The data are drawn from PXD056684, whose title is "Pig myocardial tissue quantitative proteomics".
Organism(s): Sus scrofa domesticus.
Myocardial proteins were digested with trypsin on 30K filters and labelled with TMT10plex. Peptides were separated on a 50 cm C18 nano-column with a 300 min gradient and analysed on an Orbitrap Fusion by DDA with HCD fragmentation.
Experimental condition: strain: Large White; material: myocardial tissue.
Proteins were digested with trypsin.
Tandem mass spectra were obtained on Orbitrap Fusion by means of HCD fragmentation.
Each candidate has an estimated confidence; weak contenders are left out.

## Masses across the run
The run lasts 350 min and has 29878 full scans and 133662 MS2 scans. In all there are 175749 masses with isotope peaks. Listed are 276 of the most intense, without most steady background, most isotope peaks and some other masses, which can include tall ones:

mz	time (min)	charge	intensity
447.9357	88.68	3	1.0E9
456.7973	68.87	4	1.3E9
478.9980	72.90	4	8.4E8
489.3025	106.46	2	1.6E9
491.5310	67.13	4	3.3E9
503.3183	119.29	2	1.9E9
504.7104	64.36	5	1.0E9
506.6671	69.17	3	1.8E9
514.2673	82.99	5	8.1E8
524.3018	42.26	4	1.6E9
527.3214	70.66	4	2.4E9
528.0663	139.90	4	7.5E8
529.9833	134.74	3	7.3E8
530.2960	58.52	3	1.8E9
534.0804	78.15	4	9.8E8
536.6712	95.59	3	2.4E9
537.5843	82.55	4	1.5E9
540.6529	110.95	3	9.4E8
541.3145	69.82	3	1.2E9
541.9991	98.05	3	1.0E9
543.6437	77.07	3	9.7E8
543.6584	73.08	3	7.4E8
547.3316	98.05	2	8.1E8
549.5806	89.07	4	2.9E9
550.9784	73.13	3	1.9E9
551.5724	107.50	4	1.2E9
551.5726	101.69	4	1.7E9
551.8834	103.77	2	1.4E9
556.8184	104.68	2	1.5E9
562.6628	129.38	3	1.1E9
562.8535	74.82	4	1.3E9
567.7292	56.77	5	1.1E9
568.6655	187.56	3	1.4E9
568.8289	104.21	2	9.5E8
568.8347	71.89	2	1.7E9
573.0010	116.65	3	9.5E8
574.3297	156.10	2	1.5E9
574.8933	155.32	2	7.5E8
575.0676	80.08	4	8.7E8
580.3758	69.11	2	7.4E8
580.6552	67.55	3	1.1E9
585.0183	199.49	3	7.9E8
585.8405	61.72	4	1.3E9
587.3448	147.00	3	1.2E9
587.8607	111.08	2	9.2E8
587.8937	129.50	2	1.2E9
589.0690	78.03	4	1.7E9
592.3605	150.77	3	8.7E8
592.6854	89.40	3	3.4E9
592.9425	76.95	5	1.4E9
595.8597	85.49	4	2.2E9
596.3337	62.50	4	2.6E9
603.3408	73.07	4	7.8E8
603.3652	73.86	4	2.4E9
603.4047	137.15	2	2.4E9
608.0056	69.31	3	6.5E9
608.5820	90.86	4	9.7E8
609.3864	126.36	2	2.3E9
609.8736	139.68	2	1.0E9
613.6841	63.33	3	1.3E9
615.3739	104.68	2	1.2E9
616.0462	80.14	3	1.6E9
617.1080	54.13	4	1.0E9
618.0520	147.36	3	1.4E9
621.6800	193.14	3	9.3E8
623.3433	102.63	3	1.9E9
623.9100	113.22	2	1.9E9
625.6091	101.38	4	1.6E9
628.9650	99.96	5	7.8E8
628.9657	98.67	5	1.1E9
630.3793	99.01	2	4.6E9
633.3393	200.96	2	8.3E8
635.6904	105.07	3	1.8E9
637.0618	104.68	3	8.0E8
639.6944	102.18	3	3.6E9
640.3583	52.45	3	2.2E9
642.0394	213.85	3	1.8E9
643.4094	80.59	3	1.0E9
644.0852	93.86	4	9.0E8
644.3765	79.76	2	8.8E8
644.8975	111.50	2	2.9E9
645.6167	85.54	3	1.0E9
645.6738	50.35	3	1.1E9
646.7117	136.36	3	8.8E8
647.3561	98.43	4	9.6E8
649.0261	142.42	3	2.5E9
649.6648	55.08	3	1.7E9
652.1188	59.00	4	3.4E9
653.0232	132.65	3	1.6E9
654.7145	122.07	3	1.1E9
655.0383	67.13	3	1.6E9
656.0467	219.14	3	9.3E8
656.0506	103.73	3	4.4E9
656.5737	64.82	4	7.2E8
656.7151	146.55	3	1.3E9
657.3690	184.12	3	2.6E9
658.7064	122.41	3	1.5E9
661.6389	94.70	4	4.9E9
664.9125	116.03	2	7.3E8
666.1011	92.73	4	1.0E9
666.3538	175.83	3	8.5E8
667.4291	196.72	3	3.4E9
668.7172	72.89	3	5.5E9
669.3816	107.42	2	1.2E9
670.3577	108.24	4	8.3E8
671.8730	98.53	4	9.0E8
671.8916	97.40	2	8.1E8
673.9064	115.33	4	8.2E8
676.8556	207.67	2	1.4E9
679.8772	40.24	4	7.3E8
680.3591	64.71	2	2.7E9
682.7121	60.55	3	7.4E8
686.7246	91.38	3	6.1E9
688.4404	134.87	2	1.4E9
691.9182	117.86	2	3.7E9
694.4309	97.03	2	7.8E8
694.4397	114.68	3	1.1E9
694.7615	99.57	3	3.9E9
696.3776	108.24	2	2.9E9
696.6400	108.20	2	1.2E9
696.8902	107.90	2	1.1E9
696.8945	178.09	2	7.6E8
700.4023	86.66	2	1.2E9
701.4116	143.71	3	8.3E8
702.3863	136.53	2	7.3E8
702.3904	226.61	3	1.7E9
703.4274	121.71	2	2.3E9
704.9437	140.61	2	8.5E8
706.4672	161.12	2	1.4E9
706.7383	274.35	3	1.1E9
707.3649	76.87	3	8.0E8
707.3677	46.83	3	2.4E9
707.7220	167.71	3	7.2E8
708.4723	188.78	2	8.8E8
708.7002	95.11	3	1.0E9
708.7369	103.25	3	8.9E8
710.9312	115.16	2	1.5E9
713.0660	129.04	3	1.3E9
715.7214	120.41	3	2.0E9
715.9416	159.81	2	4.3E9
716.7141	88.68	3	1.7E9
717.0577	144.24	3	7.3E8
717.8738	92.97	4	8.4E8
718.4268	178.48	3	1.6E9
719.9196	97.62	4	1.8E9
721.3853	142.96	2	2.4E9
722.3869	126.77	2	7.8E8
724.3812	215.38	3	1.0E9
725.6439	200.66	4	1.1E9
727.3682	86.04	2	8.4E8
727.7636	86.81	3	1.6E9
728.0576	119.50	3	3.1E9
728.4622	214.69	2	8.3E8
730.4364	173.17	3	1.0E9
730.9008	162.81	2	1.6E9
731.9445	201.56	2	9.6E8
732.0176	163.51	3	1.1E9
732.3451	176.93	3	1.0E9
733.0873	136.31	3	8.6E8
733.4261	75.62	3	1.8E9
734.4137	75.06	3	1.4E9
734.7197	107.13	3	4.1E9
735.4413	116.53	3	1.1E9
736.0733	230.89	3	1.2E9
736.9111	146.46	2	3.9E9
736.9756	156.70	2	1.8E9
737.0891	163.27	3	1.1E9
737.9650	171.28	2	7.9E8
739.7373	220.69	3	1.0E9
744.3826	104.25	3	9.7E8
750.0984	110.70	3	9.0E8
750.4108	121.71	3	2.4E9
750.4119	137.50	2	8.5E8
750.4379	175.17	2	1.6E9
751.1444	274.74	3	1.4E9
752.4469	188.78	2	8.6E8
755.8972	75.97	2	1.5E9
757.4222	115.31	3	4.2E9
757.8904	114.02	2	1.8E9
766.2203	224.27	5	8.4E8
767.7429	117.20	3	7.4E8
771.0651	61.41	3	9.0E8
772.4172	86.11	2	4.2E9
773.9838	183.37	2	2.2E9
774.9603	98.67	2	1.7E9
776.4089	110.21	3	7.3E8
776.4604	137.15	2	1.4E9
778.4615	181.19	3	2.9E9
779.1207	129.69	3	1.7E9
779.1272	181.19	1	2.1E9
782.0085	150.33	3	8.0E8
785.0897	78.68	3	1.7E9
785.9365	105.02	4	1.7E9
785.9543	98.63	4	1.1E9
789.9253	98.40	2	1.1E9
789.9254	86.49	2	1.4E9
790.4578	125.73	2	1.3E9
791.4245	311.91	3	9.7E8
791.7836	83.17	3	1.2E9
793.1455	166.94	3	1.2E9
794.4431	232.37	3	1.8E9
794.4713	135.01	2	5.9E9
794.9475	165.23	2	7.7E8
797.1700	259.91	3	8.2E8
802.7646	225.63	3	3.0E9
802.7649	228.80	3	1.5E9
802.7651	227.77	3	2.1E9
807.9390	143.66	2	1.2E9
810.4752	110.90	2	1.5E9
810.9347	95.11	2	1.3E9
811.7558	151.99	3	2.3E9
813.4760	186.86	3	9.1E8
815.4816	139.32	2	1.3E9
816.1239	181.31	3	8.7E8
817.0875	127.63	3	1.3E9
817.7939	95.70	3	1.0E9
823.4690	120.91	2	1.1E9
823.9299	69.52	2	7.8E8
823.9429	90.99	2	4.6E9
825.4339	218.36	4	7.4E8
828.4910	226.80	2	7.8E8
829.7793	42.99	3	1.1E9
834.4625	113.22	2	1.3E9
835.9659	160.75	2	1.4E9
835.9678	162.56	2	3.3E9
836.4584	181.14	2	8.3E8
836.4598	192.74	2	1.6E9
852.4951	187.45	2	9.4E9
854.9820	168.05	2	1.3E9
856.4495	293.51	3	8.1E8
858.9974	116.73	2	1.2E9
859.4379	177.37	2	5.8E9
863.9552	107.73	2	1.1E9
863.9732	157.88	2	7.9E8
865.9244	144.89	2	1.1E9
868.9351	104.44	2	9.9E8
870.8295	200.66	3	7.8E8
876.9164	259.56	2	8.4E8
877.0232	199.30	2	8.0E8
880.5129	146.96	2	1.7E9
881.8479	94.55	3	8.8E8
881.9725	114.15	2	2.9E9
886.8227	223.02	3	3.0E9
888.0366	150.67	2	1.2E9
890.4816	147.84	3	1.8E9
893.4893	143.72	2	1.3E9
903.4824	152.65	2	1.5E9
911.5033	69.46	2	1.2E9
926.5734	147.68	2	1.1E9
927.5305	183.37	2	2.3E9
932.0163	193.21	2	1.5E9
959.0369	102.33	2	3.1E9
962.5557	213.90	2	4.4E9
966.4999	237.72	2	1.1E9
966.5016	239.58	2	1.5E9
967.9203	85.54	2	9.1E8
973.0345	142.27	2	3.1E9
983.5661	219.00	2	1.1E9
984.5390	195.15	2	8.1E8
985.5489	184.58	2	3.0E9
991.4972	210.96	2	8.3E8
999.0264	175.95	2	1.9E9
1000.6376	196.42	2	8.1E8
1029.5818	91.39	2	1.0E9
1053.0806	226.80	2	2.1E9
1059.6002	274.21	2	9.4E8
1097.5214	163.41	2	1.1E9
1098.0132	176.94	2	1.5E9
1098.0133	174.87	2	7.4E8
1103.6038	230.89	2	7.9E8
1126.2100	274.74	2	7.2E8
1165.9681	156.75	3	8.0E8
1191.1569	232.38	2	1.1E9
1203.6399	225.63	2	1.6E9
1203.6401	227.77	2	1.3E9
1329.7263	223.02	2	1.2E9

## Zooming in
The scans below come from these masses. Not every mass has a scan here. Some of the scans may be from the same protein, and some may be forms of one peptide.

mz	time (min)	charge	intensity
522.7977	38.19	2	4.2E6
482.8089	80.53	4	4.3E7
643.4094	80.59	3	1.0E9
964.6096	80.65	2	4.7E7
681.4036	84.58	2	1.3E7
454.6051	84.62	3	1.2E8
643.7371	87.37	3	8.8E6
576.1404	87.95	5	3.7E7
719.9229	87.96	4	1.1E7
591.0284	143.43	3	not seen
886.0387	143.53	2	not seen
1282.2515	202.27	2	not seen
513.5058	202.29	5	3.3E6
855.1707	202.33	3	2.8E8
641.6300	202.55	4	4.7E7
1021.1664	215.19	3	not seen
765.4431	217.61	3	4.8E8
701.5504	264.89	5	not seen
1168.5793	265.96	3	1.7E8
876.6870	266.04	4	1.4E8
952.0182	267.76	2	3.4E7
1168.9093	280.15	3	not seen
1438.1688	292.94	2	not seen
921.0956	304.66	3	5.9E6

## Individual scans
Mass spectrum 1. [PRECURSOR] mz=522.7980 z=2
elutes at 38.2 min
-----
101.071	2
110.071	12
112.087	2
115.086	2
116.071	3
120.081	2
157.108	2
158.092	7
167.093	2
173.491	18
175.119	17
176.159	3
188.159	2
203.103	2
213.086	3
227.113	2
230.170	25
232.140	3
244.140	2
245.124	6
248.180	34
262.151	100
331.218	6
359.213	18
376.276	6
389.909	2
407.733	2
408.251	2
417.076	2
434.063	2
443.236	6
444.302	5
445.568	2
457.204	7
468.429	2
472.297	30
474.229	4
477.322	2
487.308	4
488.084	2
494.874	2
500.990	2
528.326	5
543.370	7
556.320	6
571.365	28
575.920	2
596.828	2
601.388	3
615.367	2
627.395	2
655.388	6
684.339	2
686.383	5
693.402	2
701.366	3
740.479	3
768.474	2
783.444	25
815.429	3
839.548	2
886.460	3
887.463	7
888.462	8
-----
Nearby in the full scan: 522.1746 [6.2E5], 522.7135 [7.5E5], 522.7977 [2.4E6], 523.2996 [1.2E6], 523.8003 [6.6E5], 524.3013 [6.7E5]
Likeliest peptide: (tmt)-ELVPDSR
How sure: 90%
Protein: Myosin-binding protein C, cardiac-type (A0A8D0S2S8)
Fragment ions:
y1: 175.119
y2: 262.151
y4: 474.229
y6: 686.383
b1: 359.213
b2: 472.297
b3: 571.365
b5: 783.444
y1-H2O: 157.108
y1-NH3: 158.092
y2-H2O: 244.140
y2-NH3: 245.124
y4-NH3: 457.204
a1: 331.218
a2: 444.302
a3: 543.370
int. PD: 213.086
immonium R-NH3: 112.087
tag ion: 230.170

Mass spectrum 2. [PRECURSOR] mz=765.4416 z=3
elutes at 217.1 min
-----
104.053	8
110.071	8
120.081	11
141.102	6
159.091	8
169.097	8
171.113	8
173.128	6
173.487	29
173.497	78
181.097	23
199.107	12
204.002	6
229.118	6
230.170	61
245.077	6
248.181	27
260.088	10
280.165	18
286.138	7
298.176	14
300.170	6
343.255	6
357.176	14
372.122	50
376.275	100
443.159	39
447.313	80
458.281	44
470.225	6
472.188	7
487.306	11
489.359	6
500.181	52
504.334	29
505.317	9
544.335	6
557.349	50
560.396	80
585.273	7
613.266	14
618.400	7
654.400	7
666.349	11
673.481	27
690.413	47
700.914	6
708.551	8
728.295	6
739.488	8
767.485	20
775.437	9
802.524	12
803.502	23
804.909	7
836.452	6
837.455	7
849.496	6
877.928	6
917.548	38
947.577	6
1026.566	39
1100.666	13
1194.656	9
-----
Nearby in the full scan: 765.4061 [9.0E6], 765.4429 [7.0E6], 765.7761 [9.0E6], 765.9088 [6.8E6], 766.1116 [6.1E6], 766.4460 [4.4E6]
Likeliest peptide: (tmt)-LDVPISGDPAPTVIWQK(tmt)
How sure: 99%
Protein: Myosin-binding protein C, cardiac-type (A0A8D0S2S8)
Fragment ions:
y1: 376.275
y2: 504.334
y3: 690.413
y4: 803.502
y7: 1100.666
b1: 343.255
b2: 458.281
b3: 557.349
b4: 654.400
b5: 767.485
b8: 1026.566
b10: 1194.656
y2-NH3: 487.306
a5: 739.488
int. SGD: 260.088
int. PIS-H2O: 280.165
int. PIS: 298.176
int. PISGD: 470.225
immonium W: 159.091
tag ion: 230.170

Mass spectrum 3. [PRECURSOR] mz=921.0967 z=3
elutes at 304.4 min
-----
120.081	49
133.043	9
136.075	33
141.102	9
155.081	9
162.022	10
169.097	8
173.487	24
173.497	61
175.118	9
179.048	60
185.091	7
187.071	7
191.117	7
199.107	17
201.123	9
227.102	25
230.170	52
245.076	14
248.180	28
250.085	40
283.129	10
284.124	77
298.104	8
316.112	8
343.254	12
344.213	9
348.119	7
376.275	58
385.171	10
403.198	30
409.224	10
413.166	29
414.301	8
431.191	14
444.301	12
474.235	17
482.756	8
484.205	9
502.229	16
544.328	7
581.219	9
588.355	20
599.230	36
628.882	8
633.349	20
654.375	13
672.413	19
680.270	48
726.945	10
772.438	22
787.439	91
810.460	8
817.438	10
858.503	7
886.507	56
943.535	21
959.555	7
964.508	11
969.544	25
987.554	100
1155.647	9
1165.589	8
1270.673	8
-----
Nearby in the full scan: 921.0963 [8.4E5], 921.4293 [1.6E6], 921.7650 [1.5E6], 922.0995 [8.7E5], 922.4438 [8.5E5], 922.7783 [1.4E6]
Likeliest peptide: (tmt)-LTIDDVTPADEADYSFVPEGFAC(cam)
How sure: 99%
Protein: Myosin-binding protein C, cardiac-type (A0A8D0S2S8)
Fragment ions:
y1: 179.048
y2: 250.085
y6: 680.270
b1: 343.254
b2: 444.301
b4: 672.413
b5: 787.439
b6: 886.507
b7: 987.554
b9: 1155.647
b10: 1270.673
b7-H2O: 969.544
a7: 959.555
int. PAD: 284.124
int. ADE-H2O: 298.104
int. ADE: 316.112
int. TPAD: 385.171
int. PADE: 413.166
int. PEGF: 431.191
int. PADEA: 484.205
int. PEGFA: 502.229
int. PADEAD: 599.230
immonium F: 120.081
immonium C(cam): 133.043
immonium Y: 136.075
tag ion: 230.170

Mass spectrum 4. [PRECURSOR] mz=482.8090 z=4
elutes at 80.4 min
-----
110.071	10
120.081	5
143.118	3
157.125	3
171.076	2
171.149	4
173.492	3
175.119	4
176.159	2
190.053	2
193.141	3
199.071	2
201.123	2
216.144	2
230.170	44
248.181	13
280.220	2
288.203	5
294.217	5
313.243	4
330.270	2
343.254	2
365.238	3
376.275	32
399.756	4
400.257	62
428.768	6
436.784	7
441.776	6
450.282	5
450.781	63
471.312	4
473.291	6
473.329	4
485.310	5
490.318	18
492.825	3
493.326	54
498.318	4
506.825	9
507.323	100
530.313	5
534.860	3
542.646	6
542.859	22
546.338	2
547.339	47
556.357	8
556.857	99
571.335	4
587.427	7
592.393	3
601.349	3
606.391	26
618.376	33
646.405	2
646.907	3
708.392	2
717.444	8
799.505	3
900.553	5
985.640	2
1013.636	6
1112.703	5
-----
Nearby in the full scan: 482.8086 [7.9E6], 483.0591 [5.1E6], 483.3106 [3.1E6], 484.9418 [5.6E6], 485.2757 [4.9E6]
Likeliest peptide: (tmt)-K(tmt)PDTIVVVAGNK(tmt)
How sure: 99%
Protein: Myosin-binding protein C, cardiac-type (A0A8D0S2S8)
Fragment ions:
y1: 376.275
y2: 490.318
y3: 547.339
y4: 618.376
y5: 717.444
b1: 587.427
b1(2+): 294.217
b3: 799.505
b3(2+): 400.257
b4: 900.553
b4(2+): 450.781
b5: 1013.636
b5(2+): 507.323
b6: 1112.703
b6(2+): 556.857
b7(2+): 606.391
y2-NH3: 473.291
y3-NH3: 530.313
y4-NH3: 601.349
y9-H2O(2+): 556.357
b4-H2O(2+): 441.776
b5-H2O(2+): 498.318
a5: 985.640
tag ion: 230.170

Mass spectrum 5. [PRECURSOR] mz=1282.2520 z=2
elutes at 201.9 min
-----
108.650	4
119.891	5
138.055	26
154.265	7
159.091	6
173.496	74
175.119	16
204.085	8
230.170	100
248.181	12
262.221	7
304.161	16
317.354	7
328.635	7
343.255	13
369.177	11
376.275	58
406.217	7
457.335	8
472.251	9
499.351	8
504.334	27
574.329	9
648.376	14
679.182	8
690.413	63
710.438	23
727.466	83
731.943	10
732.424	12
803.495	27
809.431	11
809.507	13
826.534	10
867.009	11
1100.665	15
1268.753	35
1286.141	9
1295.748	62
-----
Against scan 2, this peptide measures about 269.19 Da heavier. The peaks in common include scan 2's b1, y1, y2, y3, y4 and y7. Shifted by that mass: that scan's b2 to 727.466 (b4 here), b3 to 826.534 (b5 here), b8 to 1295.748 (b10 here).
Likeliest peptide: (tmt)-LRLDVPISGDPAPTVIWQK(tmt)
How sure: 99%
Protein: Myosin-binding protein C, cardiac-type (A0A8D0S2S8)
Fragment ions:
y1: 376.275
y2: 504.334
y3: 690.413
y4: 803.495
y7: 1100.665
y9: 1268.753
b1: 343.255
b2: 499.351
b4: 727.466
b5: 826.534
b10: 1295.748
b10(2+): 648.376
b12(2+): 732.424
b4-NH3: 710.438
b5-NH3: 809.507
immonium W: 159.091
tag ion: 230.170

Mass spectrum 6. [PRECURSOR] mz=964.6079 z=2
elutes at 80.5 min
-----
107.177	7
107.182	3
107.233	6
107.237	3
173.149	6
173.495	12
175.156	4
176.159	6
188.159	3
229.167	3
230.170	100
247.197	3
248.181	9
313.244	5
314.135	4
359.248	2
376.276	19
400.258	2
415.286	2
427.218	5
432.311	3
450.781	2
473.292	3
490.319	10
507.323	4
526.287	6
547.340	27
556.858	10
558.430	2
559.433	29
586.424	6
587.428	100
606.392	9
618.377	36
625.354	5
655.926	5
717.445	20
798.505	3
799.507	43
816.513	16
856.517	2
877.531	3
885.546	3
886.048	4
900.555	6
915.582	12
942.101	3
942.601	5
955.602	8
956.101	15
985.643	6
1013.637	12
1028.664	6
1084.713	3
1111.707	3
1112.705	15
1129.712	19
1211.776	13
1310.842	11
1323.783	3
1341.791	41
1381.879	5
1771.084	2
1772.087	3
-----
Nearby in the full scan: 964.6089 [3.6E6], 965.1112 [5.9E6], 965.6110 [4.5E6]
The same neutral mass as scan 4, at another charge and at about the same time. Recurring here: scan 4's b6, b6(2+), b7(2+), y1, y2, y3, y4 and y5.
Likeliest peptide: (tmt)-K(tmt)PDTIVVVAGNK(tmt)
How sure: 99%
Protein: Myosin-binding protein C, cardiac-type (A0A8D0S2S8)
Fragment ions:
y1: 376.276
y2: 490.319
y3: 547.340
y4: 618.377
y5: 717.445
y6: 816.513
y7: 915.582
y8: 1028.664
y9: 1129.712
y11: 1341.791
b1: 587.428
b3: 799.507
b4: 900.555
b5: 1013.637
b6: 1112.705
b6(2+): 556.858
b7: 1211.776
b7(2+): 606.392
b8: 1310.842
b8(2+): 655.926
b9: 1381.879
y1-NH3: 359.248
y2-NH3: 473.292
y9-H2O: 1111.707
y11-H2O: 1323.783
a1: 559.433
a5: 985.643
a6: 1084.713
p-H2O(2+): 955.602
p-NH3(2+): 956.101
int. PDT: 314.135
int. PDTI: 427.218
int. PDTIV: 526.287
int. PDTIVV: 625.354
tag ion: 230.170

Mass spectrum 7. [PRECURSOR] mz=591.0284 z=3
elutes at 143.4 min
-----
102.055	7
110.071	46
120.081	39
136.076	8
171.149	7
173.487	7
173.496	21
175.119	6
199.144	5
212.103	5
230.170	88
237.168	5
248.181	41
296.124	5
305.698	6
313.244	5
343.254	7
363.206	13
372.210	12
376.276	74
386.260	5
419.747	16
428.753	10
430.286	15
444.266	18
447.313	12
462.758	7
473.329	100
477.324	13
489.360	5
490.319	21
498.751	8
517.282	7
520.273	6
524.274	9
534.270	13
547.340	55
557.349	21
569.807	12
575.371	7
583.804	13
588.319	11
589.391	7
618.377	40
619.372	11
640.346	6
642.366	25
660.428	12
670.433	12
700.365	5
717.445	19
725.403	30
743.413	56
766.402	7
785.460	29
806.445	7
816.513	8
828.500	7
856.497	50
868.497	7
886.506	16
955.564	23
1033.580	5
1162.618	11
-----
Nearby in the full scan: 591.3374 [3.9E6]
Against scan 6, this peptide measures about 157.14 Da lighter. Recurring here: scan 6's y1, y2, y3, y4, y5 and y6. Shifted by that mass: scan 6's b1 to 430.286, b3 to 642.366, b4 to 743.413, b5 to 856.497, b6 to 955.564.
Likeliest peptide: (tmt)-K(lac)PDTIVVVAGNK(tmt)
How sure: 75%
Competing matches: other (prob. 25%)
Protein: Myosin-binding protein C, cardiac-type (A0A8D0S2S8), if the peptide is right
Fragment ions:
y1: 376.276
y2: 490.319
y3: 547.340
y4: 618.377
y5: 717.445
y6: 816.513
b1: 430.286
b3: 642.366
b4: 743.413
b4(2+): 372.210
b5: 856.497
b5(2+): 428.753
b6: 955.564
b4-H2O: 725.403
b4-H2O(2+): 363.206
b5-H2O(2+): 419.747
a5: 828.500
tag ion: 230.170

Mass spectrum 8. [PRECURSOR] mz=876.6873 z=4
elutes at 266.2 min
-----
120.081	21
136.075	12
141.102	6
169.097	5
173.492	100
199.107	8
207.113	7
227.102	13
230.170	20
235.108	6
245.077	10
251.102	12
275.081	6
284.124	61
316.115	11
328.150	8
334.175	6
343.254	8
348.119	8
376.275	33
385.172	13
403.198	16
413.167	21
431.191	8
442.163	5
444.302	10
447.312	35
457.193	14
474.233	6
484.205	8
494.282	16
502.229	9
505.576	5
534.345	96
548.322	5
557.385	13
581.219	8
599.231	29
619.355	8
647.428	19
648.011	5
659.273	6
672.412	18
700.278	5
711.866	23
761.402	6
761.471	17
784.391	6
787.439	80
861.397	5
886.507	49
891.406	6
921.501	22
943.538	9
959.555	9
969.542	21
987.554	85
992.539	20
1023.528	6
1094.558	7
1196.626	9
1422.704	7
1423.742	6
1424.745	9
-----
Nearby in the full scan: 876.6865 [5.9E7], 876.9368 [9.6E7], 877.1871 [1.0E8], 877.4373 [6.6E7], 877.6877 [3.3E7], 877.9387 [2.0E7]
Compared with scan 3, this peptide measures about 742.45 Da heavier. The peaks in common include scan 3's b1, b2, b4, b5, b6 and b7. Shifted by that mass: scan 3's y1 to 921.501 (y6 here), y2 to 992.539 (y7 here).
Likeliest peptide: (tmt)-LTIDDVTPADEADYSFVPEGFAC(cam)NLSAK(tmt)
How sure: 99%
Protein: Myosin-binding protein C, cardiac-type (A0A8D0S2S8)
Fragment ions:
y1: 376.275
y2: 447.312
y3: 534.345
y4: 647.428
y5: 761.471
y6: 921.501
y7: 992.539
y9: 1196.626
y11(2+): 711.866
y12(2+): 761.402
b1: 343.254
b2: 444.302
b3: 557.385
b4: 672.412
b5: 787.439
b6: 886.507
b7: 987.554
b7-H2O: 969.542
a7: 959.555
int. PA-CO: 141.102
int. PA: 169.097
int. TP: 199.107
int. SF-CO: 207.113
int. PE: 227.102
int. SF: 235.108
int. DE: 245.077
int. YS: 251.102
int. C(cam)N: 275.081
int. PAD: 284.124
int. ADE: 316.115
int. SFV: 334.175
int. TPAD: 385.172
int. PADE: 413.167
int. PEGF: 431.191
int. PADEA: 484.205
int. PEGFA: 502.229
int. PADEAD: 599.231
immonium F: 120.081
immonium Y: 136.075
tag ion: 230.170

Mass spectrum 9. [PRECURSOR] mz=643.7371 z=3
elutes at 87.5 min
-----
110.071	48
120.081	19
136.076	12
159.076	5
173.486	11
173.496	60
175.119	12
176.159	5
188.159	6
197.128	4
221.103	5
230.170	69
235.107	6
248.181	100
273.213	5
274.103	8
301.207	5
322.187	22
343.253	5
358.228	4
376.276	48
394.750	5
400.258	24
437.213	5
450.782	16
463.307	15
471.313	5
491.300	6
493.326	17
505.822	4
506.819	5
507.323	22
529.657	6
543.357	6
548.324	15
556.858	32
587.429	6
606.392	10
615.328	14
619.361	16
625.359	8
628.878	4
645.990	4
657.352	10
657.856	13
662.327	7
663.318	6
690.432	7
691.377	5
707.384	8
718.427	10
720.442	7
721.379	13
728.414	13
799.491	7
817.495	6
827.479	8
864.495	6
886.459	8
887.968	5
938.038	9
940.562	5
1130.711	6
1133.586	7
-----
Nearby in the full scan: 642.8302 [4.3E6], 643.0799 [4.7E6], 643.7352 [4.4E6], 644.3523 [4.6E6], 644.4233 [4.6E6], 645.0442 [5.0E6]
Compared with scan 4, this peptide measures about 0.98 Da heavier. Shared peaks include that scan's b1, b3(2+), b4(2+), b5(2+), b6(2+), b7(2+) and y1. Shifted by that mass: that scan's y2 to 491.300, y3 to 548.324, y4 to 619.361, y5 to 718.427.
Likeliest peptide: (tmt)-K(tmt)PDTIVVVAGN(deam)K(tmt)
How sure: 99%
Protein: Myosin-binding protein C, cardiac-type (A0A8D0S2S8)
Fragment ions:
y1: 376.276
y2: 491.300
y3: 548.324
y4: 619.361
y5: 718.427
y6: 817.495
b1: 587.429
b3(2+): 400.258
b4(2+): 450.782
b5(2+): 507.323
b6(2+): 556.858
b7(2+): 606.392
y8-NH3(2+): 506.819
int. PDTIVV: 625.359
tag ion: 230.170

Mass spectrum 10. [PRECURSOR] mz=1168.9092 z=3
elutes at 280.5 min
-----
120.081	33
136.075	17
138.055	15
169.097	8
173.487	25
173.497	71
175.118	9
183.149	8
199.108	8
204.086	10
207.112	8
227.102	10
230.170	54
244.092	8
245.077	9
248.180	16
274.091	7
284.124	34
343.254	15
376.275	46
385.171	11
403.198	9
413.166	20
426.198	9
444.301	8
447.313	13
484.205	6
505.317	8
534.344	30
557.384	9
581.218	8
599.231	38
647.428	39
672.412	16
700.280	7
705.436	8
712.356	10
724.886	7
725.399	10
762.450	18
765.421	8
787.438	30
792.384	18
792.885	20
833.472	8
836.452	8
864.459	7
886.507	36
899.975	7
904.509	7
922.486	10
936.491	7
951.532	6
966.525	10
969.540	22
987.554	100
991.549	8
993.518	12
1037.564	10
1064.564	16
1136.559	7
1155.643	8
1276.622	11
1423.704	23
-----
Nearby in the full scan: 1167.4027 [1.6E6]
Relative to scan 8, the neutral mass is about 0.99 Da heavier. Recurring here: that scan's b4, b5, b6, b7, y1, y2, y3 and y4. Moved by the same mass, divided by the ion's charge: that scan's y5 to 762.450, y6 to 922.486, y7 to 993.518, y11(2+) to 712.356.
Likeliest peptide: (tmt)-LTIDDVTPADEADYSFVPEGFAC(cam)N(deam)LSAK(tmt)
How sure: 99%
Protein: Myosin-binding protein C, cardiac-type (A0A8D0S2S8)
Fragment ions:
y1: 376.275
y2: 447.313
y3: 534.344
y4: 647.428
y5: 762.450
y6: 922.486
y7: 993.518
y11: 1423.704
y11(2+): 712.356
b1: 343.254
b2: 444.301
b3: 557.384
b4: 672.412
b5: 787.438
b6: 886.507
b7: 987.554
b9: 1155.643
b7-H2O: 969.540
int. PA: 169.097
int. TP: 199.108
int. PE: 227.102
int. DE: 245.077
int. PAD: 284.124
int. TPAD: 385.171
int. PADE: 413.166
int. PADEA: 484.205
int. PADEAD: 599.231
immonium F: 120.081
immonium Y: 136.075
tag ion: 230.170

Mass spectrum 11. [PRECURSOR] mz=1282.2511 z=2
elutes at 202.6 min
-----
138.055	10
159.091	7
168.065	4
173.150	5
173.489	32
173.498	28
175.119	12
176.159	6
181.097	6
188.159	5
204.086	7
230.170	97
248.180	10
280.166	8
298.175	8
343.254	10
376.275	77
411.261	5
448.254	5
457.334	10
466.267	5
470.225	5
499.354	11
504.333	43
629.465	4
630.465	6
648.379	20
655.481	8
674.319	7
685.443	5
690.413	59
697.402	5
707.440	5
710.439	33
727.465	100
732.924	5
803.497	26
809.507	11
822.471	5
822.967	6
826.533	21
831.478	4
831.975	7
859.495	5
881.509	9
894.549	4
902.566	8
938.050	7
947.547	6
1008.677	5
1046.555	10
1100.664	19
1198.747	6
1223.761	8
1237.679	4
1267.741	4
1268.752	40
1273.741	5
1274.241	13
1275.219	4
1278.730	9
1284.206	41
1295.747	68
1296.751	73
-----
Same precursor as scan 5. Shared peaks include scan 5's b10, b10(2+), y1, y2, y3, y4, y7 and y9.
Likeliest peptide: (tmt)-LRLDVPISGDPAPTVIWQK(tmt)
How sure: 99%
Protein: Myosin-binding protein C, cardiac-type (A0A8D0S2S8)
Fragment ions:
y1: 376.275
y2: 504.333
y3: 690.413
y4: 803.497
y5: 902.566
y7: 1100.664
y9: 1268.752
b1: 343.254
b2: 499.354
b4: 727.465
b5: 826.533
b10: 1295.747
b10(2+): 648.379
b14(2+): 831.478
b4-NH3: 710.439
b5-NH3: 809.507
b10-NH3: 1278.730
b14-H2O(2+): 822.471
b14-NH3(2+): 822.967
p-NH3(2+): 1273.741
int. PIS-H2O: 280.166
int. PIS: 298.175
int. PTVI: 411.261
int. PAPTV: 466.267
int. PISGD: 470.225
immonium W: 159.091
tag ion: 230.170
b14(2+)+i: 831.975
p-NH3(2+)+i: 1274.241
b10+i: 1296.751

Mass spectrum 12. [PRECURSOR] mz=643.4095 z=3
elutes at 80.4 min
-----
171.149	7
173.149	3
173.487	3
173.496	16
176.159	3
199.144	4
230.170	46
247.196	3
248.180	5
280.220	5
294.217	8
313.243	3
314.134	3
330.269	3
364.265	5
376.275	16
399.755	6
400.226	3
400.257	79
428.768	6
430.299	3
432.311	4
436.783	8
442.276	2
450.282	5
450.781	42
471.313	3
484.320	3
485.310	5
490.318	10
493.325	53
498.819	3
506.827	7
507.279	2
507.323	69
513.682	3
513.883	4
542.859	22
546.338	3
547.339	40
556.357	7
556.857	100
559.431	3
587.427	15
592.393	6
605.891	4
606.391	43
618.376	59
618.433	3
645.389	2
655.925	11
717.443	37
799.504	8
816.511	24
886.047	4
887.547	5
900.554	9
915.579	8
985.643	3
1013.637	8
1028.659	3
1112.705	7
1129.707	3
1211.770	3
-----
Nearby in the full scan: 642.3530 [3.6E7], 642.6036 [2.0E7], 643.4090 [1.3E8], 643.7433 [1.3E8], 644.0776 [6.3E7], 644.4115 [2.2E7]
The same neutral mass as scan 4, in a different charge state and at about the same time. Shared peaks include that scan's b6, b6(2+), b7(2+), y1, y2, y3, y4 and y5.
Likeliest peptide: (tmt)-K(tmt)PDTIVVVAGNK(tmt)
How sure: 99%
Protein: Myosin-binding protein C, cardiac-type (A0A8D0S2S8)
Fragment ions:
y1: 376.275
y2: 490.318
y3: 547.339
y4: 618.376
y5: 717.443
y6: 816.511
y7: 915.579
y8: 1028.659
y9: 1129.707
b1: 587.427
b1(2+): 294.217
b3: 799.504
b3(2+): 400.257
b4: 900.554
b4(2+): 450.781
b5: 1013.637
b5(2+): 507.323
b6: 1112.705
b6(2+): 556.857
b7: 1211.770
b7(2+): 606.391
b8(2+): 655.925
y9-H2O(2+): 556.357
a1: 559.431
a5: 985.643
int. VV-CO: 171.149
int. VV: 199.144
int. PDT: 314.134
tag ion: 230.170

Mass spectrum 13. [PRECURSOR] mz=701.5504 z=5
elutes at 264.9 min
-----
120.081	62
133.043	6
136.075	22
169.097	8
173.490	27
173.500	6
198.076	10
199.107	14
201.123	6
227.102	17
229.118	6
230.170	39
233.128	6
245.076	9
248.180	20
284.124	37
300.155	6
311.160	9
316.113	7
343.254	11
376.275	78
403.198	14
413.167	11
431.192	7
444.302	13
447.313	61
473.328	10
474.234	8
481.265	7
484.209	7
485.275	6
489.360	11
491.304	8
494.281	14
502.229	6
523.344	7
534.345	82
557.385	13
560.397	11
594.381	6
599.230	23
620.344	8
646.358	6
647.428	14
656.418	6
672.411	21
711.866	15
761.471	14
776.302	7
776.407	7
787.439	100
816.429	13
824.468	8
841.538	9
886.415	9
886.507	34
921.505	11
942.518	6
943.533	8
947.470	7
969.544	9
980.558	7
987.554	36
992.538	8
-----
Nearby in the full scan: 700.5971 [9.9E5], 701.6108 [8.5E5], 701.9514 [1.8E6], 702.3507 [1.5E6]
The same neutral mass as scan 8, at another charge. Shared peaks include that scan's y1, y2, y3, y4, y5, y6, y7 and y11(2+).
Likeliest peptide: (tmt)-LTIDDVTPADEADYSFVPEGFAC(cam)NLSAK(tmt)
How sure: 99%
Protein: Myosin-binding protein C, cardiac-type (A0A8D0S2S8)
Fragment ions:
y1: 376.275
y2: 447.313
y3: 534.345
y4: 647.428
y5: 761.471
y6: 921.505
y7: 992.538
y11(2+): 711.866
b1: 343.254
b2: 444.302
b3: 557.385
b4: 672.411
b5: 787.439
b6: 886.507
b7: 987.554
b7-H2O: 969.544
int. PA: 169.097
int. TP: 199.107
int. VT: 201.123
int. PE: 227.102
int. ID: 229.118
int. DE: 245.076
int. PAD: 284.124
int. ADE: 316.113
int. PADE: 413.167
int. PEGF: 431.192
int. PEGFA: 502.229
int. PADEAD: 599.230
immonium F: 120.081
immonium C(cam): 133.043
immonium Y: 136.075
tag ion: 230.170

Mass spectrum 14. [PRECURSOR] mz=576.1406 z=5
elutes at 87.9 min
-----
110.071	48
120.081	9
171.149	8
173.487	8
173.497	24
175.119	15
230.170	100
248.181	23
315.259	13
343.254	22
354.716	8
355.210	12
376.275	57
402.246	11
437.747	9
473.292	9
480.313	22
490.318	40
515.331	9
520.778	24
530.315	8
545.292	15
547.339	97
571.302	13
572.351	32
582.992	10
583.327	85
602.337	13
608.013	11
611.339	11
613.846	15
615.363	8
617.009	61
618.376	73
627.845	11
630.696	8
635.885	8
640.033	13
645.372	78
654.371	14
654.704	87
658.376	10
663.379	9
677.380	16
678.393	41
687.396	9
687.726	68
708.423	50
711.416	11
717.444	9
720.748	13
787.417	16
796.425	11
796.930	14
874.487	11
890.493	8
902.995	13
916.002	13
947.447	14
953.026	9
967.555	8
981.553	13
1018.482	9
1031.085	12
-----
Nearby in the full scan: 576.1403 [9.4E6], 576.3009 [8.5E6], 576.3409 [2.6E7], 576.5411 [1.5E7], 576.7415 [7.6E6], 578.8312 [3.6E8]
Compared with scan 4, the neutral mass is about 948.46 Da heavier. Recurring here: scan 4's y1, y2, y3, y4 and y5. Shifted by that mass, divided by the ion's charge: that scan's b3(2+) to 874.487 (b11(2+) here), b5(2+) to 981.553 (b13(2+) here), b6(2+) to 1031.085 (b14(2+) here).
Likeliest peptide: (tmt)-IHLDC(cam)PGRK(tmt)PDTIVVVAGNK(tmt)
How sure: 99%
Protein: Myosin-binding protein C, cardiac-type (A0A8D0S2S8)
Fragment ions:
y1: 376.275
y2: 490.318
y3: 547.339
y4: 618.376
y5: 717.444
b1: 343.254
b2: 480.313
b4: 708.423
b4(2+): 354.716
b11(2+): 874.487
b11(3+): 583.327
b12(3+): 617.009
b13(2+): 981.553
b13(3+): 654.704
b14(2+): 1031.085
b14(3+): 687.726
b15(3+): 720.748
y2-NH3: 473.292
y3-NH3: 530.315
b12-H2O(2+): 916.002
a1: 315.259
immonium H: 110.071
tag ion: 230.170
Looks chimeric with: (tmt)-EWIEC(cam)AHGIGGIR (3+, m/z 576.30): y1 175.119, y4 402.246, y5 515.331, b2 545.292, y6 572.351, b3 658.376, b4 787.417, b5 947.447, b6 1018.482

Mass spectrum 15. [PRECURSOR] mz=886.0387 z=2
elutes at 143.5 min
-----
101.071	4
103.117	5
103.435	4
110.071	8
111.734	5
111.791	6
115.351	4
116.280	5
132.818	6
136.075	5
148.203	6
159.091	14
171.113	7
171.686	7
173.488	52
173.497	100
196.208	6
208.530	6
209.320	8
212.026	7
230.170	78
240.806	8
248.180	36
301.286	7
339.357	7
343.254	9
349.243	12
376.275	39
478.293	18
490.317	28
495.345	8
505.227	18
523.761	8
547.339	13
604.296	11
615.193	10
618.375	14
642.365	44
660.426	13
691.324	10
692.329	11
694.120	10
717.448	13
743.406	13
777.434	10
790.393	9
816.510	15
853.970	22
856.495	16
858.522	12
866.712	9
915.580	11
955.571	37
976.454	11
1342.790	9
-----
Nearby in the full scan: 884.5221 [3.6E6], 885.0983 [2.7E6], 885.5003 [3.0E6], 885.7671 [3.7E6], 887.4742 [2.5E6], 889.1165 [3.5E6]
Against scan 6, the neutral mass is about 157.14 Da lighter. The peaks in common include scan 6's y1, y2, y3, y4, y5, y6 and y7. Moved by the same mass: that scan's b3 to 642.365, b4 to 743.406, b5 to 856.495, b6 to 955.571.
Likeliest peptide: (tmt)-K(lac)PDTIVVVAGNK(tmt)
How sure: 75%
Competing matches: other (prob. 25%)
Protein: Myosin-binding protein C, cardiac-type (A0A8D0S2S8), if the peptide is right
Fragment ions:
y1: 376.275
y2: 490.317
y3: 547.339
y4: 618.375
y5: 717.448
y6: 816.510
y7: 915.580
b3: 642.365
b4: 743.406
b5: 856.495
b6: 955.571
tag ion: 230.170

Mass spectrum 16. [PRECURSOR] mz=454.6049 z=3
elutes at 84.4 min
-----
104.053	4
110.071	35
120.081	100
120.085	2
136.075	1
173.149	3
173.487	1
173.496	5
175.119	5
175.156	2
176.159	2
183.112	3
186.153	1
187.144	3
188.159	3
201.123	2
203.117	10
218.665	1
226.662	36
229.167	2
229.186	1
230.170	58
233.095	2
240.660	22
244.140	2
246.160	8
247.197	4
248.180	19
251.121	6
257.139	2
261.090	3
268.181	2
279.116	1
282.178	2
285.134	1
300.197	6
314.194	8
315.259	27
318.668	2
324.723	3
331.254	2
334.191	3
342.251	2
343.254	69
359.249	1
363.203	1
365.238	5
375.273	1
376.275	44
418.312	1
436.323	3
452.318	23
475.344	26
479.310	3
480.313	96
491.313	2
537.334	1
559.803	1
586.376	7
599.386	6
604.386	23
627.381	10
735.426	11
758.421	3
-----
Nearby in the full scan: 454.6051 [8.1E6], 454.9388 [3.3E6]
Likeliest peptide: (tmt)-LHFMEVK(tmt)
How sure: 99%
Protein: Myosin-binding protein C, cardiac-type (A0A8D0S2S8)
Fragment ions:
y1: 376.275
y2: 475.344
y3: 604.386
y4: 735.426
b1: 343.254
b2: 480.313
b2(2+): 240.660
b3: 627.381
b3(2+): 314.194
b4: 758.421
y1-NH3: 359.249
y3-H2O: 586.376
a1: 315.259
a2: 452.318
a3: 599.386
int. ME-CO: 233.095
int. FM-CO: 251.121
int. HF-CO: 257.139
int. ME: 261.090
int. FM: 279.116
int. HF: 285.134
immonium M: 104.053
immonium H: 110.071
immonium F: 120.081
tag ion: 230.170

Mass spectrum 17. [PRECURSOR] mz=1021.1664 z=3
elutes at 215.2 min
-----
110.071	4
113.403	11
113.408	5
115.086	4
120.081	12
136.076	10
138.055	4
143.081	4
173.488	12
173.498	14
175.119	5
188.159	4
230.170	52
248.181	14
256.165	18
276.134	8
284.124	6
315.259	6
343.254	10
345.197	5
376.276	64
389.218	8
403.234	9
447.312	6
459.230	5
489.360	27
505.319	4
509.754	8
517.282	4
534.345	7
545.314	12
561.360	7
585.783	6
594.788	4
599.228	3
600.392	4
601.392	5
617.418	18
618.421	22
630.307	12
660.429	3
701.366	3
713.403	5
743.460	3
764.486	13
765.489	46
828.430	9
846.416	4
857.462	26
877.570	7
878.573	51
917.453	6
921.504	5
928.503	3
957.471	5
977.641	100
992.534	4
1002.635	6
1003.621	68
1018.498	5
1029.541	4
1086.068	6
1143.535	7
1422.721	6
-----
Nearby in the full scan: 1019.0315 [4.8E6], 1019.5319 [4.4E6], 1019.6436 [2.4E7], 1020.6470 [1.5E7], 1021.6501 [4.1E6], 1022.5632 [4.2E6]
Relative to scan 13, this peptide measures about 442.24 Da lighter. Recurring here: scan 13's y1, y2, y3, y6 and y7. Shifted by that mass: that scan's b5 to 345.197 (b1 here), b7 to 545.314 (b3 here).
Likeliest peptide: (tmt)-DVTPADEADYSFVPEGFAC(cam)NLSAK(tmt)
How sure: 99%
Protein: Myosin-binding protein C, cardiac-type (A0A8D0S2S8)
Fragment ions:
y1: 376.276
y2: 447.312
y3: 534.345
y6: 921.504
y7: 992.534
y11: 1422.721
b1: 345.197
b3: 545.314
b5: 713.403
b6: 828.430
b7: 957.471
b9: 1143.535
y5-H2O: 743.460
immonium F: 120.081
immonium Y: 136.076
tag ion: 230.170

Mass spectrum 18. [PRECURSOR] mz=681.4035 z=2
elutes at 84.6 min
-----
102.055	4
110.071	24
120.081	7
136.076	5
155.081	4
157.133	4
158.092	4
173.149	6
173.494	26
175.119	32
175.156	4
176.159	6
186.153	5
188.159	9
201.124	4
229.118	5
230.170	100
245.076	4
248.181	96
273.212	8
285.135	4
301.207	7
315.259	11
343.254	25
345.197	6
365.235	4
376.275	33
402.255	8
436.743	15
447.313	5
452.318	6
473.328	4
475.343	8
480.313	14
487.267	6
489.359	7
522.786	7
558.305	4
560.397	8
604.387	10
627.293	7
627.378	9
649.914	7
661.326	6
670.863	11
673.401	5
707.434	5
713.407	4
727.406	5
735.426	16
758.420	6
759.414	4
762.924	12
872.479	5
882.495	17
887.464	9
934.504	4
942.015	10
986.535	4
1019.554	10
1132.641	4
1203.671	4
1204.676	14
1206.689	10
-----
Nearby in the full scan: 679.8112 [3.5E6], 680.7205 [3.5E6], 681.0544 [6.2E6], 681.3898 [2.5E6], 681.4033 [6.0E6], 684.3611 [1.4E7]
Same neutral mass as scan 16, at another charge and at about the same time. The peaks in common include scan 16's b1, b2, b3, b4, y1, y2, y3 and y4.
Likeliest peptide: (tmt)-LHFMEVK(tmt)
How sure: 99%
Protein: Myosin-binding protein C, cardiac-type (A0A8D0S2S8)
Fragment ions:
y1: 376.275
y2: 475.343
y3: 604.387
y4: 735.426
y5: 882.495
y6: 1019.554
b1: 343.254
b2: 480.313
b3: 627.378
b4: 758.420
b5: 887.464
b6: 986.535
a1: 315.259
a2: 452.318
immonium E: 102.055
immonium H: 110.071
immonium F: 120.081
tag ion: 230.170

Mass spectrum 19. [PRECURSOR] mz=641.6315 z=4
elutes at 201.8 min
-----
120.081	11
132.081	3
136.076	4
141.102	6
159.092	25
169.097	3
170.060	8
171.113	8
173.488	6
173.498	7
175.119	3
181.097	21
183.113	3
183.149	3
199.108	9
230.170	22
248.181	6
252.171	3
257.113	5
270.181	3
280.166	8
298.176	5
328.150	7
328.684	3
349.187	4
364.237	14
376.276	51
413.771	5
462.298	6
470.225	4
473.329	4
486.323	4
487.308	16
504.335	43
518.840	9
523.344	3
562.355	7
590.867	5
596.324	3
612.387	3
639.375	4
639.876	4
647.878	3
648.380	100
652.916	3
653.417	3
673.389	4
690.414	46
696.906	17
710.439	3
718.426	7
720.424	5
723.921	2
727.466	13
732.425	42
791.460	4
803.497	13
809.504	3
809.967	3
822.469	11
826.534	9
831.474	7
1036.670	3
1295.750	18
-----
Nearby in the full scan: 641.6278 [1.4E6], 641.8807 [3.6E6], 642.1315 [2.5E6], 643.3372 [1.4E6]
The same neutral mass as scan 5, at another charge and at about the same time. The peaks in common include scan 5's b5, b10, b10(2+), b12(2+), y1, y2, y3 and y4.
Likeliest peptide: (tmt)-LRLDVPISGDPAPTVIWQK(tmt)
How sure: 99%
Protein: Myosin-binding protein C, cardiac-type (A0A8D0S2S8)
Fragment ions:
y1: 376.276
y2: 504.335
y3: 690.414
y4: 803.497
b4: 727.466
b4(2+): 364.237
b5: 826.534
b5(2+): 413.771
b6(2+): 462.298
b7: 1036.670
b7(2+): 518.840
b8(2+): 562.355
b9(2+): 590.867
b10: 1295.750
b10(2+): 648.380
b11(2+): 696.906
b12(2+): 732.425
b14(2+): 831.474
y2-H2O: 486.323
y2-NH3: 487.308
y3-NH3: 673.389
b4-NH3: 710.439
b5-NH3: 809.504
b10-H2O(2+): 639.375
b14-H2O(2+): 822.469
int. PA-CO: 141.102
int. PA: 169.097
int. PT-CO: 171.113
int. PT-H2O: 181.097
int. PT: 199.108
int. PIS-H2O: 280.166
int. PIS: 298.176
int. PISGD: 470.225
immonium W: 159.092
tag ion: 230.170
b10-H2O(2+)+i: 639.876

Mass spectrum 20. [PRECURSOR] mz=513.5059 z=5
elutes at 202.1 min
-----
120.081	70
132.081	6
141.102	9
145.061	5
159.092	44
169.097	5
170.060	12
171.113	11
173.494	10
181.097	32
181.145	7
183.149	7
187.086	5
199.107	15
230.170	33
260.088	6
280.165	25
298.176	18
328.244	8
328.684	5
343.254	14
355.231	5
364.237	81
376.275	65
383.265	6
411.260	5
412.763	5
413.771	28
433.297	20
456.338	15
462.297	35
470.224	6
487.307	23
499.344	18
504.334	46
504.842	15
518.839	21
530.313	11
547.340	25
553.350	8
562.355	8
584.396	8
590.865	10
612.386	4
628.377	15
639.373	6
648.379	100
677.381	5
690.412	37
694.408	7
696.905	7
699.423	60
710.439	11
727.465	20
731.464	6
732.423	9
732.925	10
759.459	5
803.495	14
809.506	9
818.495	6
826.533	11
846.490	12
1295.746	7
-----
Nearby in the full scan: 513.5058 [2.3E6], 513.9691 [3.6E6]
The same neutral mass as scan 5, at another charge and at about the same time. The peaks in common include that scan's b5, b10, b10(2+), b12(2+), y1, y2, y3 and y4.
Likeliest peptide: (tmt)-LRLDVPISGDPAPTVIWQK(tmt)
How sure: 99%
Protein: Myosin-binding protein C, cardiac-type (A0A8D0S2S8)
Fragment ions:
y1: 376.275
y2: 504.334
y3: 690.412
y4: 803.495
b1: 343.254
b4: 727.465
b4(2+): 364.237
b5: 826.533
b5(2+): 413.771
b6(2+): 462.297
b7(2+): 518.839
b8(2+): 562.355
b9(2+): 590.865
b10: 1295.746
b10(2+): 648.379
b11(2+): 696.905
b12(2+): 732.423
y2-NH3: 487.307
b4-NH3: 710.439
b4-H2O(2+): 355.231
b5-NH3: 809.506
b8-H2O(2+): 553.350
b10-H2O(2+): 639.373
int. PA-CO: 141.102
int. SG: 145.061
int. PA: 169.097
int. PT-CO: 171.113
int. PT-H2O: 181.097
int. PT: 199.107
int. SGD: 260.088
int. PIS-H2O: 280.165
int. PIS: 298.176
int. PTVI: 411.260
int. PISGD: 470.224
immonium W: 159.092
tag ion: 230.170
b12(2+)+i: 732.925

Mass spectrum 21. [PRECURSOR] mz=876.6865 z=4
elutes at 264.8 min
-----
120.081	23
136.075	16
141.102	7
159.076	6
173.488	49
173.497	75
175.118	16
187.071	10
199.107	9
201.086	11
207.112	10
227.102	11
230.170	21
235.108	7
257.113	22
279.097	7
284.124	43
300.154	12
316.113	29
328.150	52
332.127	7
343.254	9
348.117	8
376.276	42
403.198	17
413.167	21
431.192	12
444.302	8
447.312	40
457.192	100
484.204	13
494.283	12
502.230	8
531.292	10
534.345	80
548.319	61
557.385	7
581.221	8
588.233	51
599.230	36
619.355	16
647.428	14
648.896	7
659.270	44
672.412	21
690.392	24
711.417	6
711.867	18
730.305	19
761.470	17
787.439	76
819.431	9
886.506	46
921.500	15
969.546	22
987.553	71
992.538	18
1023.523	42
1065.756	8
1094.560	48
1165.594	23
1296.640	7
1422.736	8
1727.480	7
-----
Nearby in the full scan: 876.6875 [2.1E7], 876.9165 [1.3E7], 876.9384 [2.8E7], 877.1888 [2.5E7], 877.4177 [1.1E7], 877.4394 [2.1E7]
The same neutral mass as scan 13, in a different charge state and at about the same time. Recurring here: that scan's y1, y2, y3, y4, y5, y6, y7 and y11(2+).
Likeliest peptide: (tmt)-LTIDDVTPADEADYSFVPEGFAC(cam)NLSAK(tmt)
How sure: 99%
Protein: Myosin-binding protein C, cardiac-type (A0A8D0S2S8)
Fragment ions:
y1: 376.276
y2: 447.312
y3: 534.345
y4: 647.428
y5: 761.470
y6: 921.500
y7: 992.538
y11(2+): 711.867
b1: 343.254
b2: 444.302
b3: 557.385
b4: 672.412
b5: 787.439
b6: 886.506
b7: 987.553
b7-H2O: 969.546
int. PAD: 284.124
int. ADE: 316.113
int. PADE: 413.167
int. PEGF: 431.192
int. PADEA: 484.204
int. PEGFA: 502.230
int. PADEAD: 599.230
immonium F: 120.081
immonium Y: 136.075
tag ion: 230.170

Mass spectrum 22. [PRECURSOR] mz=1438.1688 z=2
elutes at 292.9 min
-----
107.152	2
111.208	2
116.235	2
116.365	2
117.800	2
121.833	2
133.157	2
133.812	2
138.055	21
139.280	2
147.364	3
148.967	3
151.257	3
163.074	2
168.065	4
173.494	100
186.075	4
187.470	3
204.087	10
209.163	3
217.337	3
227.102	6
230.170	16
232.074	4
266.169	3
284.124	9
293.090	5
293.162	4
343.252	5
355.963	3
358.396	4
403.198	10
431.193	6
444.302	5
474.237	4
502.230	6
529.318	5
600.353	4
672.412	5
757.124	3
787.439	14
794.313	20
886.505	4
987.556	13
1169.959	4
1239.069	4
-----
Against scan 3, the neutral mass is about 114.05 Da heavier. Recurring here: scan 3's b1, b2, b4, b5, b6 and b7. Shifted by that mass: scan 3's y6 to 794.313 (y7 here).
Likeliest peptide: (tmt)-LTIDDVTPADEADYSFVPEGFAC(cam)N
How sure: 90%
Protein: Myosin-binding protein C, cardiac-type (A0A8D0S2S8)
Fragment ions:
y2: 293.090
y7: 794.313
b1: 343.252
b2: 444.302
b4: 672.412
b5: 787.439
b6: 886.505
b7: 987.556
int. PAD: 284.124
int. PEGF: 431.193
int. PEGFA: 502.230
tag ion: 230.170

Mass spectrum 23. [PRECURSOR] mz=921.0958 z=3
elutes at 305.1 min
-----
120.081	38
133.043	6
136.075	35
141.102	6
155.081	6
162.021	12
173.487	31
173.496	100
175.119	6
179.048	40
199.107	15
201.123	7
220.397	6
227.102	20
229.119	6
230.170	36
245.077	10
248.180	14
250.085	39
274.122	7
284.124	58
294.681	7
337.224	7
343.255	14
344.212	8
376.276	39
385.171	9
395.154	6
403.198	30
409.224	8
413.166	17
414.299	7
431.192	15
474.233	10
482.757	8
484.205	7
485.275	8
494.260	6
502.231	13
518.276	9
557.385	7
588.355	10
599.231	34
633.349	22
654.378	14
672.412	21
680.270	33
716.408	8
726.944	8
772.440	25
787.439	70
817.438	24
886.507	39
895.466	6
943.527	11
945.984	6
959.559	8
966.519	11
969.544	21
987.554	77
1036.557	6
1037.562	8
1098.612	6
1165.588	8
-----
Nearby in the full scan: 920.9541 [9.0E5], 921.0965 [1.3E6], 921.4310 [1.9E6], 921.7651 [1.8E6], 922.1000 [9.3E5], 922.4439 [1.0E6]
The same precursor as scan 3. Recurring here: that scan's b1, b4, b5, b6, b7, y1, y2 and y6.
Likeliest peptide: (tmt)-LTIDDVTPADEADYSFVPEGFAC(cam)
How sure: 90%
Protein: Myosin-binding protein C, cardiac-type (A0A8D0S2S8)
Fragment ions:
y1: 179.048
y2: 250.085
y6: 680.270
b1: 343.255
b3: 557.385
b4: 672.412
b5: 787.439
b6: 886.507
b7: 987.554
b7-H2O: 969.544
a7: 959.559
int. PAD: 284.124
int. TPAD: 385.171
int. PADE: 413.166
int. PEGF: 431.192
int. PADEA: 484.205
int. PEGFA: 502.231
int. PADEAD: 599.231
immonium F: 120.081
immonium C(cam): 133.043
immonium Y: 136.075
tag ion: 230.170

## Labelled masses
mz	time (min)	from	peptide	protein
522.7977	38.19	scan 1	(tmt)-ELVPDSR	Myosin-binding protein C, cardiac-type (A0A8D0S2S8)
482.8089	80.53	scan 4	(tmt)-K(tmt)PDTIVVVAGNK(tmt)	Myosin-binding protein C, cardiac-type (A0A8D0S2S8)
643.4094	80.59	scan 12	(tmt)-K(tmt)PDTIVVVAGNK(tmt)	Myosin-binding protein C, cardiac-type (A0A8D0S2S8)
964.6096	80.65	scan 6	(tmt)-K(tmt)PDTIVVVAGNK(tmt)	Myosin-binding protein C, cardiac-type (A0A8D0S2S8)
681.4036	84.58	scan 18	(tmt)-LHFMEVK(tmt)	Myosin-binding protein C, cardiac-type (A0A8D0S2S8)
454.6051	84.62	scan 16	(tmt)-LHFMEVK(tmt)	Myosin-binding protein C, cardiac-type (A0A8D0S2S8)
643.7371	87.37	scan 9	(tmt)-K(tmt)PDTIVVVAGN(deam)K(tmt)	Myosin-binding protein C, cardiac-type (A0A8D0S2S8)
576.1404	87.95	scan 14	(tmt)-IHLDC(cam)PGRK(tmt)PDTIVVVAGNK(tmt)	Myosin-binding protein C, cardiac-type (A0A8D0S2S8)
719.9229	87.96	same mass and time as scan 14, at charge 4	(tmt)-IHLDC(cam)PGRK(tmt)PDTIVVVAGNK(tmt)	Myosin-binding protein C, cardiac-type (A0A8D0S2S8)
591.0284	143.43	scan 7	(tmt)-K(lac)PDTIVVVAGNK(tmt) (uncertain)	Myosin-binding protein C, cardiac-type (A0A8D0S2S8), if the peptide is right
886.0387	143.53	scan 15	(tmt)-K(lac)PDTIVVVAGNK(tmt) (uncertain)	Myosin-binding protein C, cardiac-type (A0A8D0S2S8), if the peptide is right
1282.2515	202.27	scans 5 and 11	(tmt)-LRLDVPISGDPAPTVIWQK(tmt)	Myosin-binding protein C, cardiac-type (A0A8D0S2S8)
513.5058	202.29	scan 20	(tmt)-LRLDVPISGDPAPTVIWQK(tmt)	Myosin-binding protein C, cardiac-type (A0A8D0S2S8)
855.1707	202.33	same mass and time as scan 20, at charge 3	(tmt)-LRLDVPISGDPAPTVIWQK(tmt)	Myosin-binding protein C, cardiac-type (A0A8D0S2S8)
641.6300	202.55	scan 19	(tmt)-LRLDVPISGDPAPTVIWQK(tmt)	Myosin-binding protein C, cardiac-type (A0A8D0S2S8)
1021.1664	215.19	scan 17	(tmt)-DVTPADEADYSFVPEGFAC(cam)NLSAK(tmt)	Myosin-binding protein C, cardiac-type (A0A8D0S2S8)
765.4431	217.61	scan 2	(tmt)-LDVPISGDPAPTVIWQK(tmt)	Myosin-binding protein C, cardiac-type (A0A8D0S2S8)
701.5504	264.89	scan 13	(tmt)-LTIDDVTPADEADYSFVPEGFAC(cam)NLSAK(tmt)	Myosin-binding protein C, cardiac-type (A0A8D0S2S8)
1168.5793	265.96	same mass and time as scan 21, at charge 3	(tmt)-LTIDDVTPADEADYSFVPEGFAC(cam)NLSAK(tmt)	Myosin-binding protein C, cardiac-type (A0A8D0S2S8)
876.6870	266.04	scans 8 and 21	(tmt)-LTIDDVTPADEADYSFVPEGFAC(cam)NLSAK(tmt)	Myosin-binding protein C, cardiac-type (A0A8D0S2S8)
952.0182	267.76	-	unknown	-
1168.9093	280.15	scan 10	(tmt)-LTIDDVTPADEADYSFVPEGFAC(cam)N(deam)LSAK(tmt)	Myosin-binding protein C, cardiac-type (A0A8D0S2S8)
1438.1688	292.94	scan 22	(tmt)-LTIDDVTPADEADYSFVPEGFAC(cam)N	Myosin-binding protein C, cardiac-type (A0A8D0S2S8)
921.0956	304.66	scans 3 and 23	(tmt)-LTIDDVTPADEADYSFVPEGFAC(cam)	Myosin-binding protein C, cardiac-type (A0A8D0S2S8)

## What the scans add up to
- Scans 1, 2, 3, 4, 5, 6, 8, 9, 10, 11, 12, 13, 14, 16, 17, 18, 19, 20, 21, 22 and 23: 10 peptides of Myosin-binding protein C, cardiac-type (A0A8D0S2S8). These scans cover residues 581-587, 599-633 and 645-683 of its 1274 residues. Scans 7 and 15 may belong here too.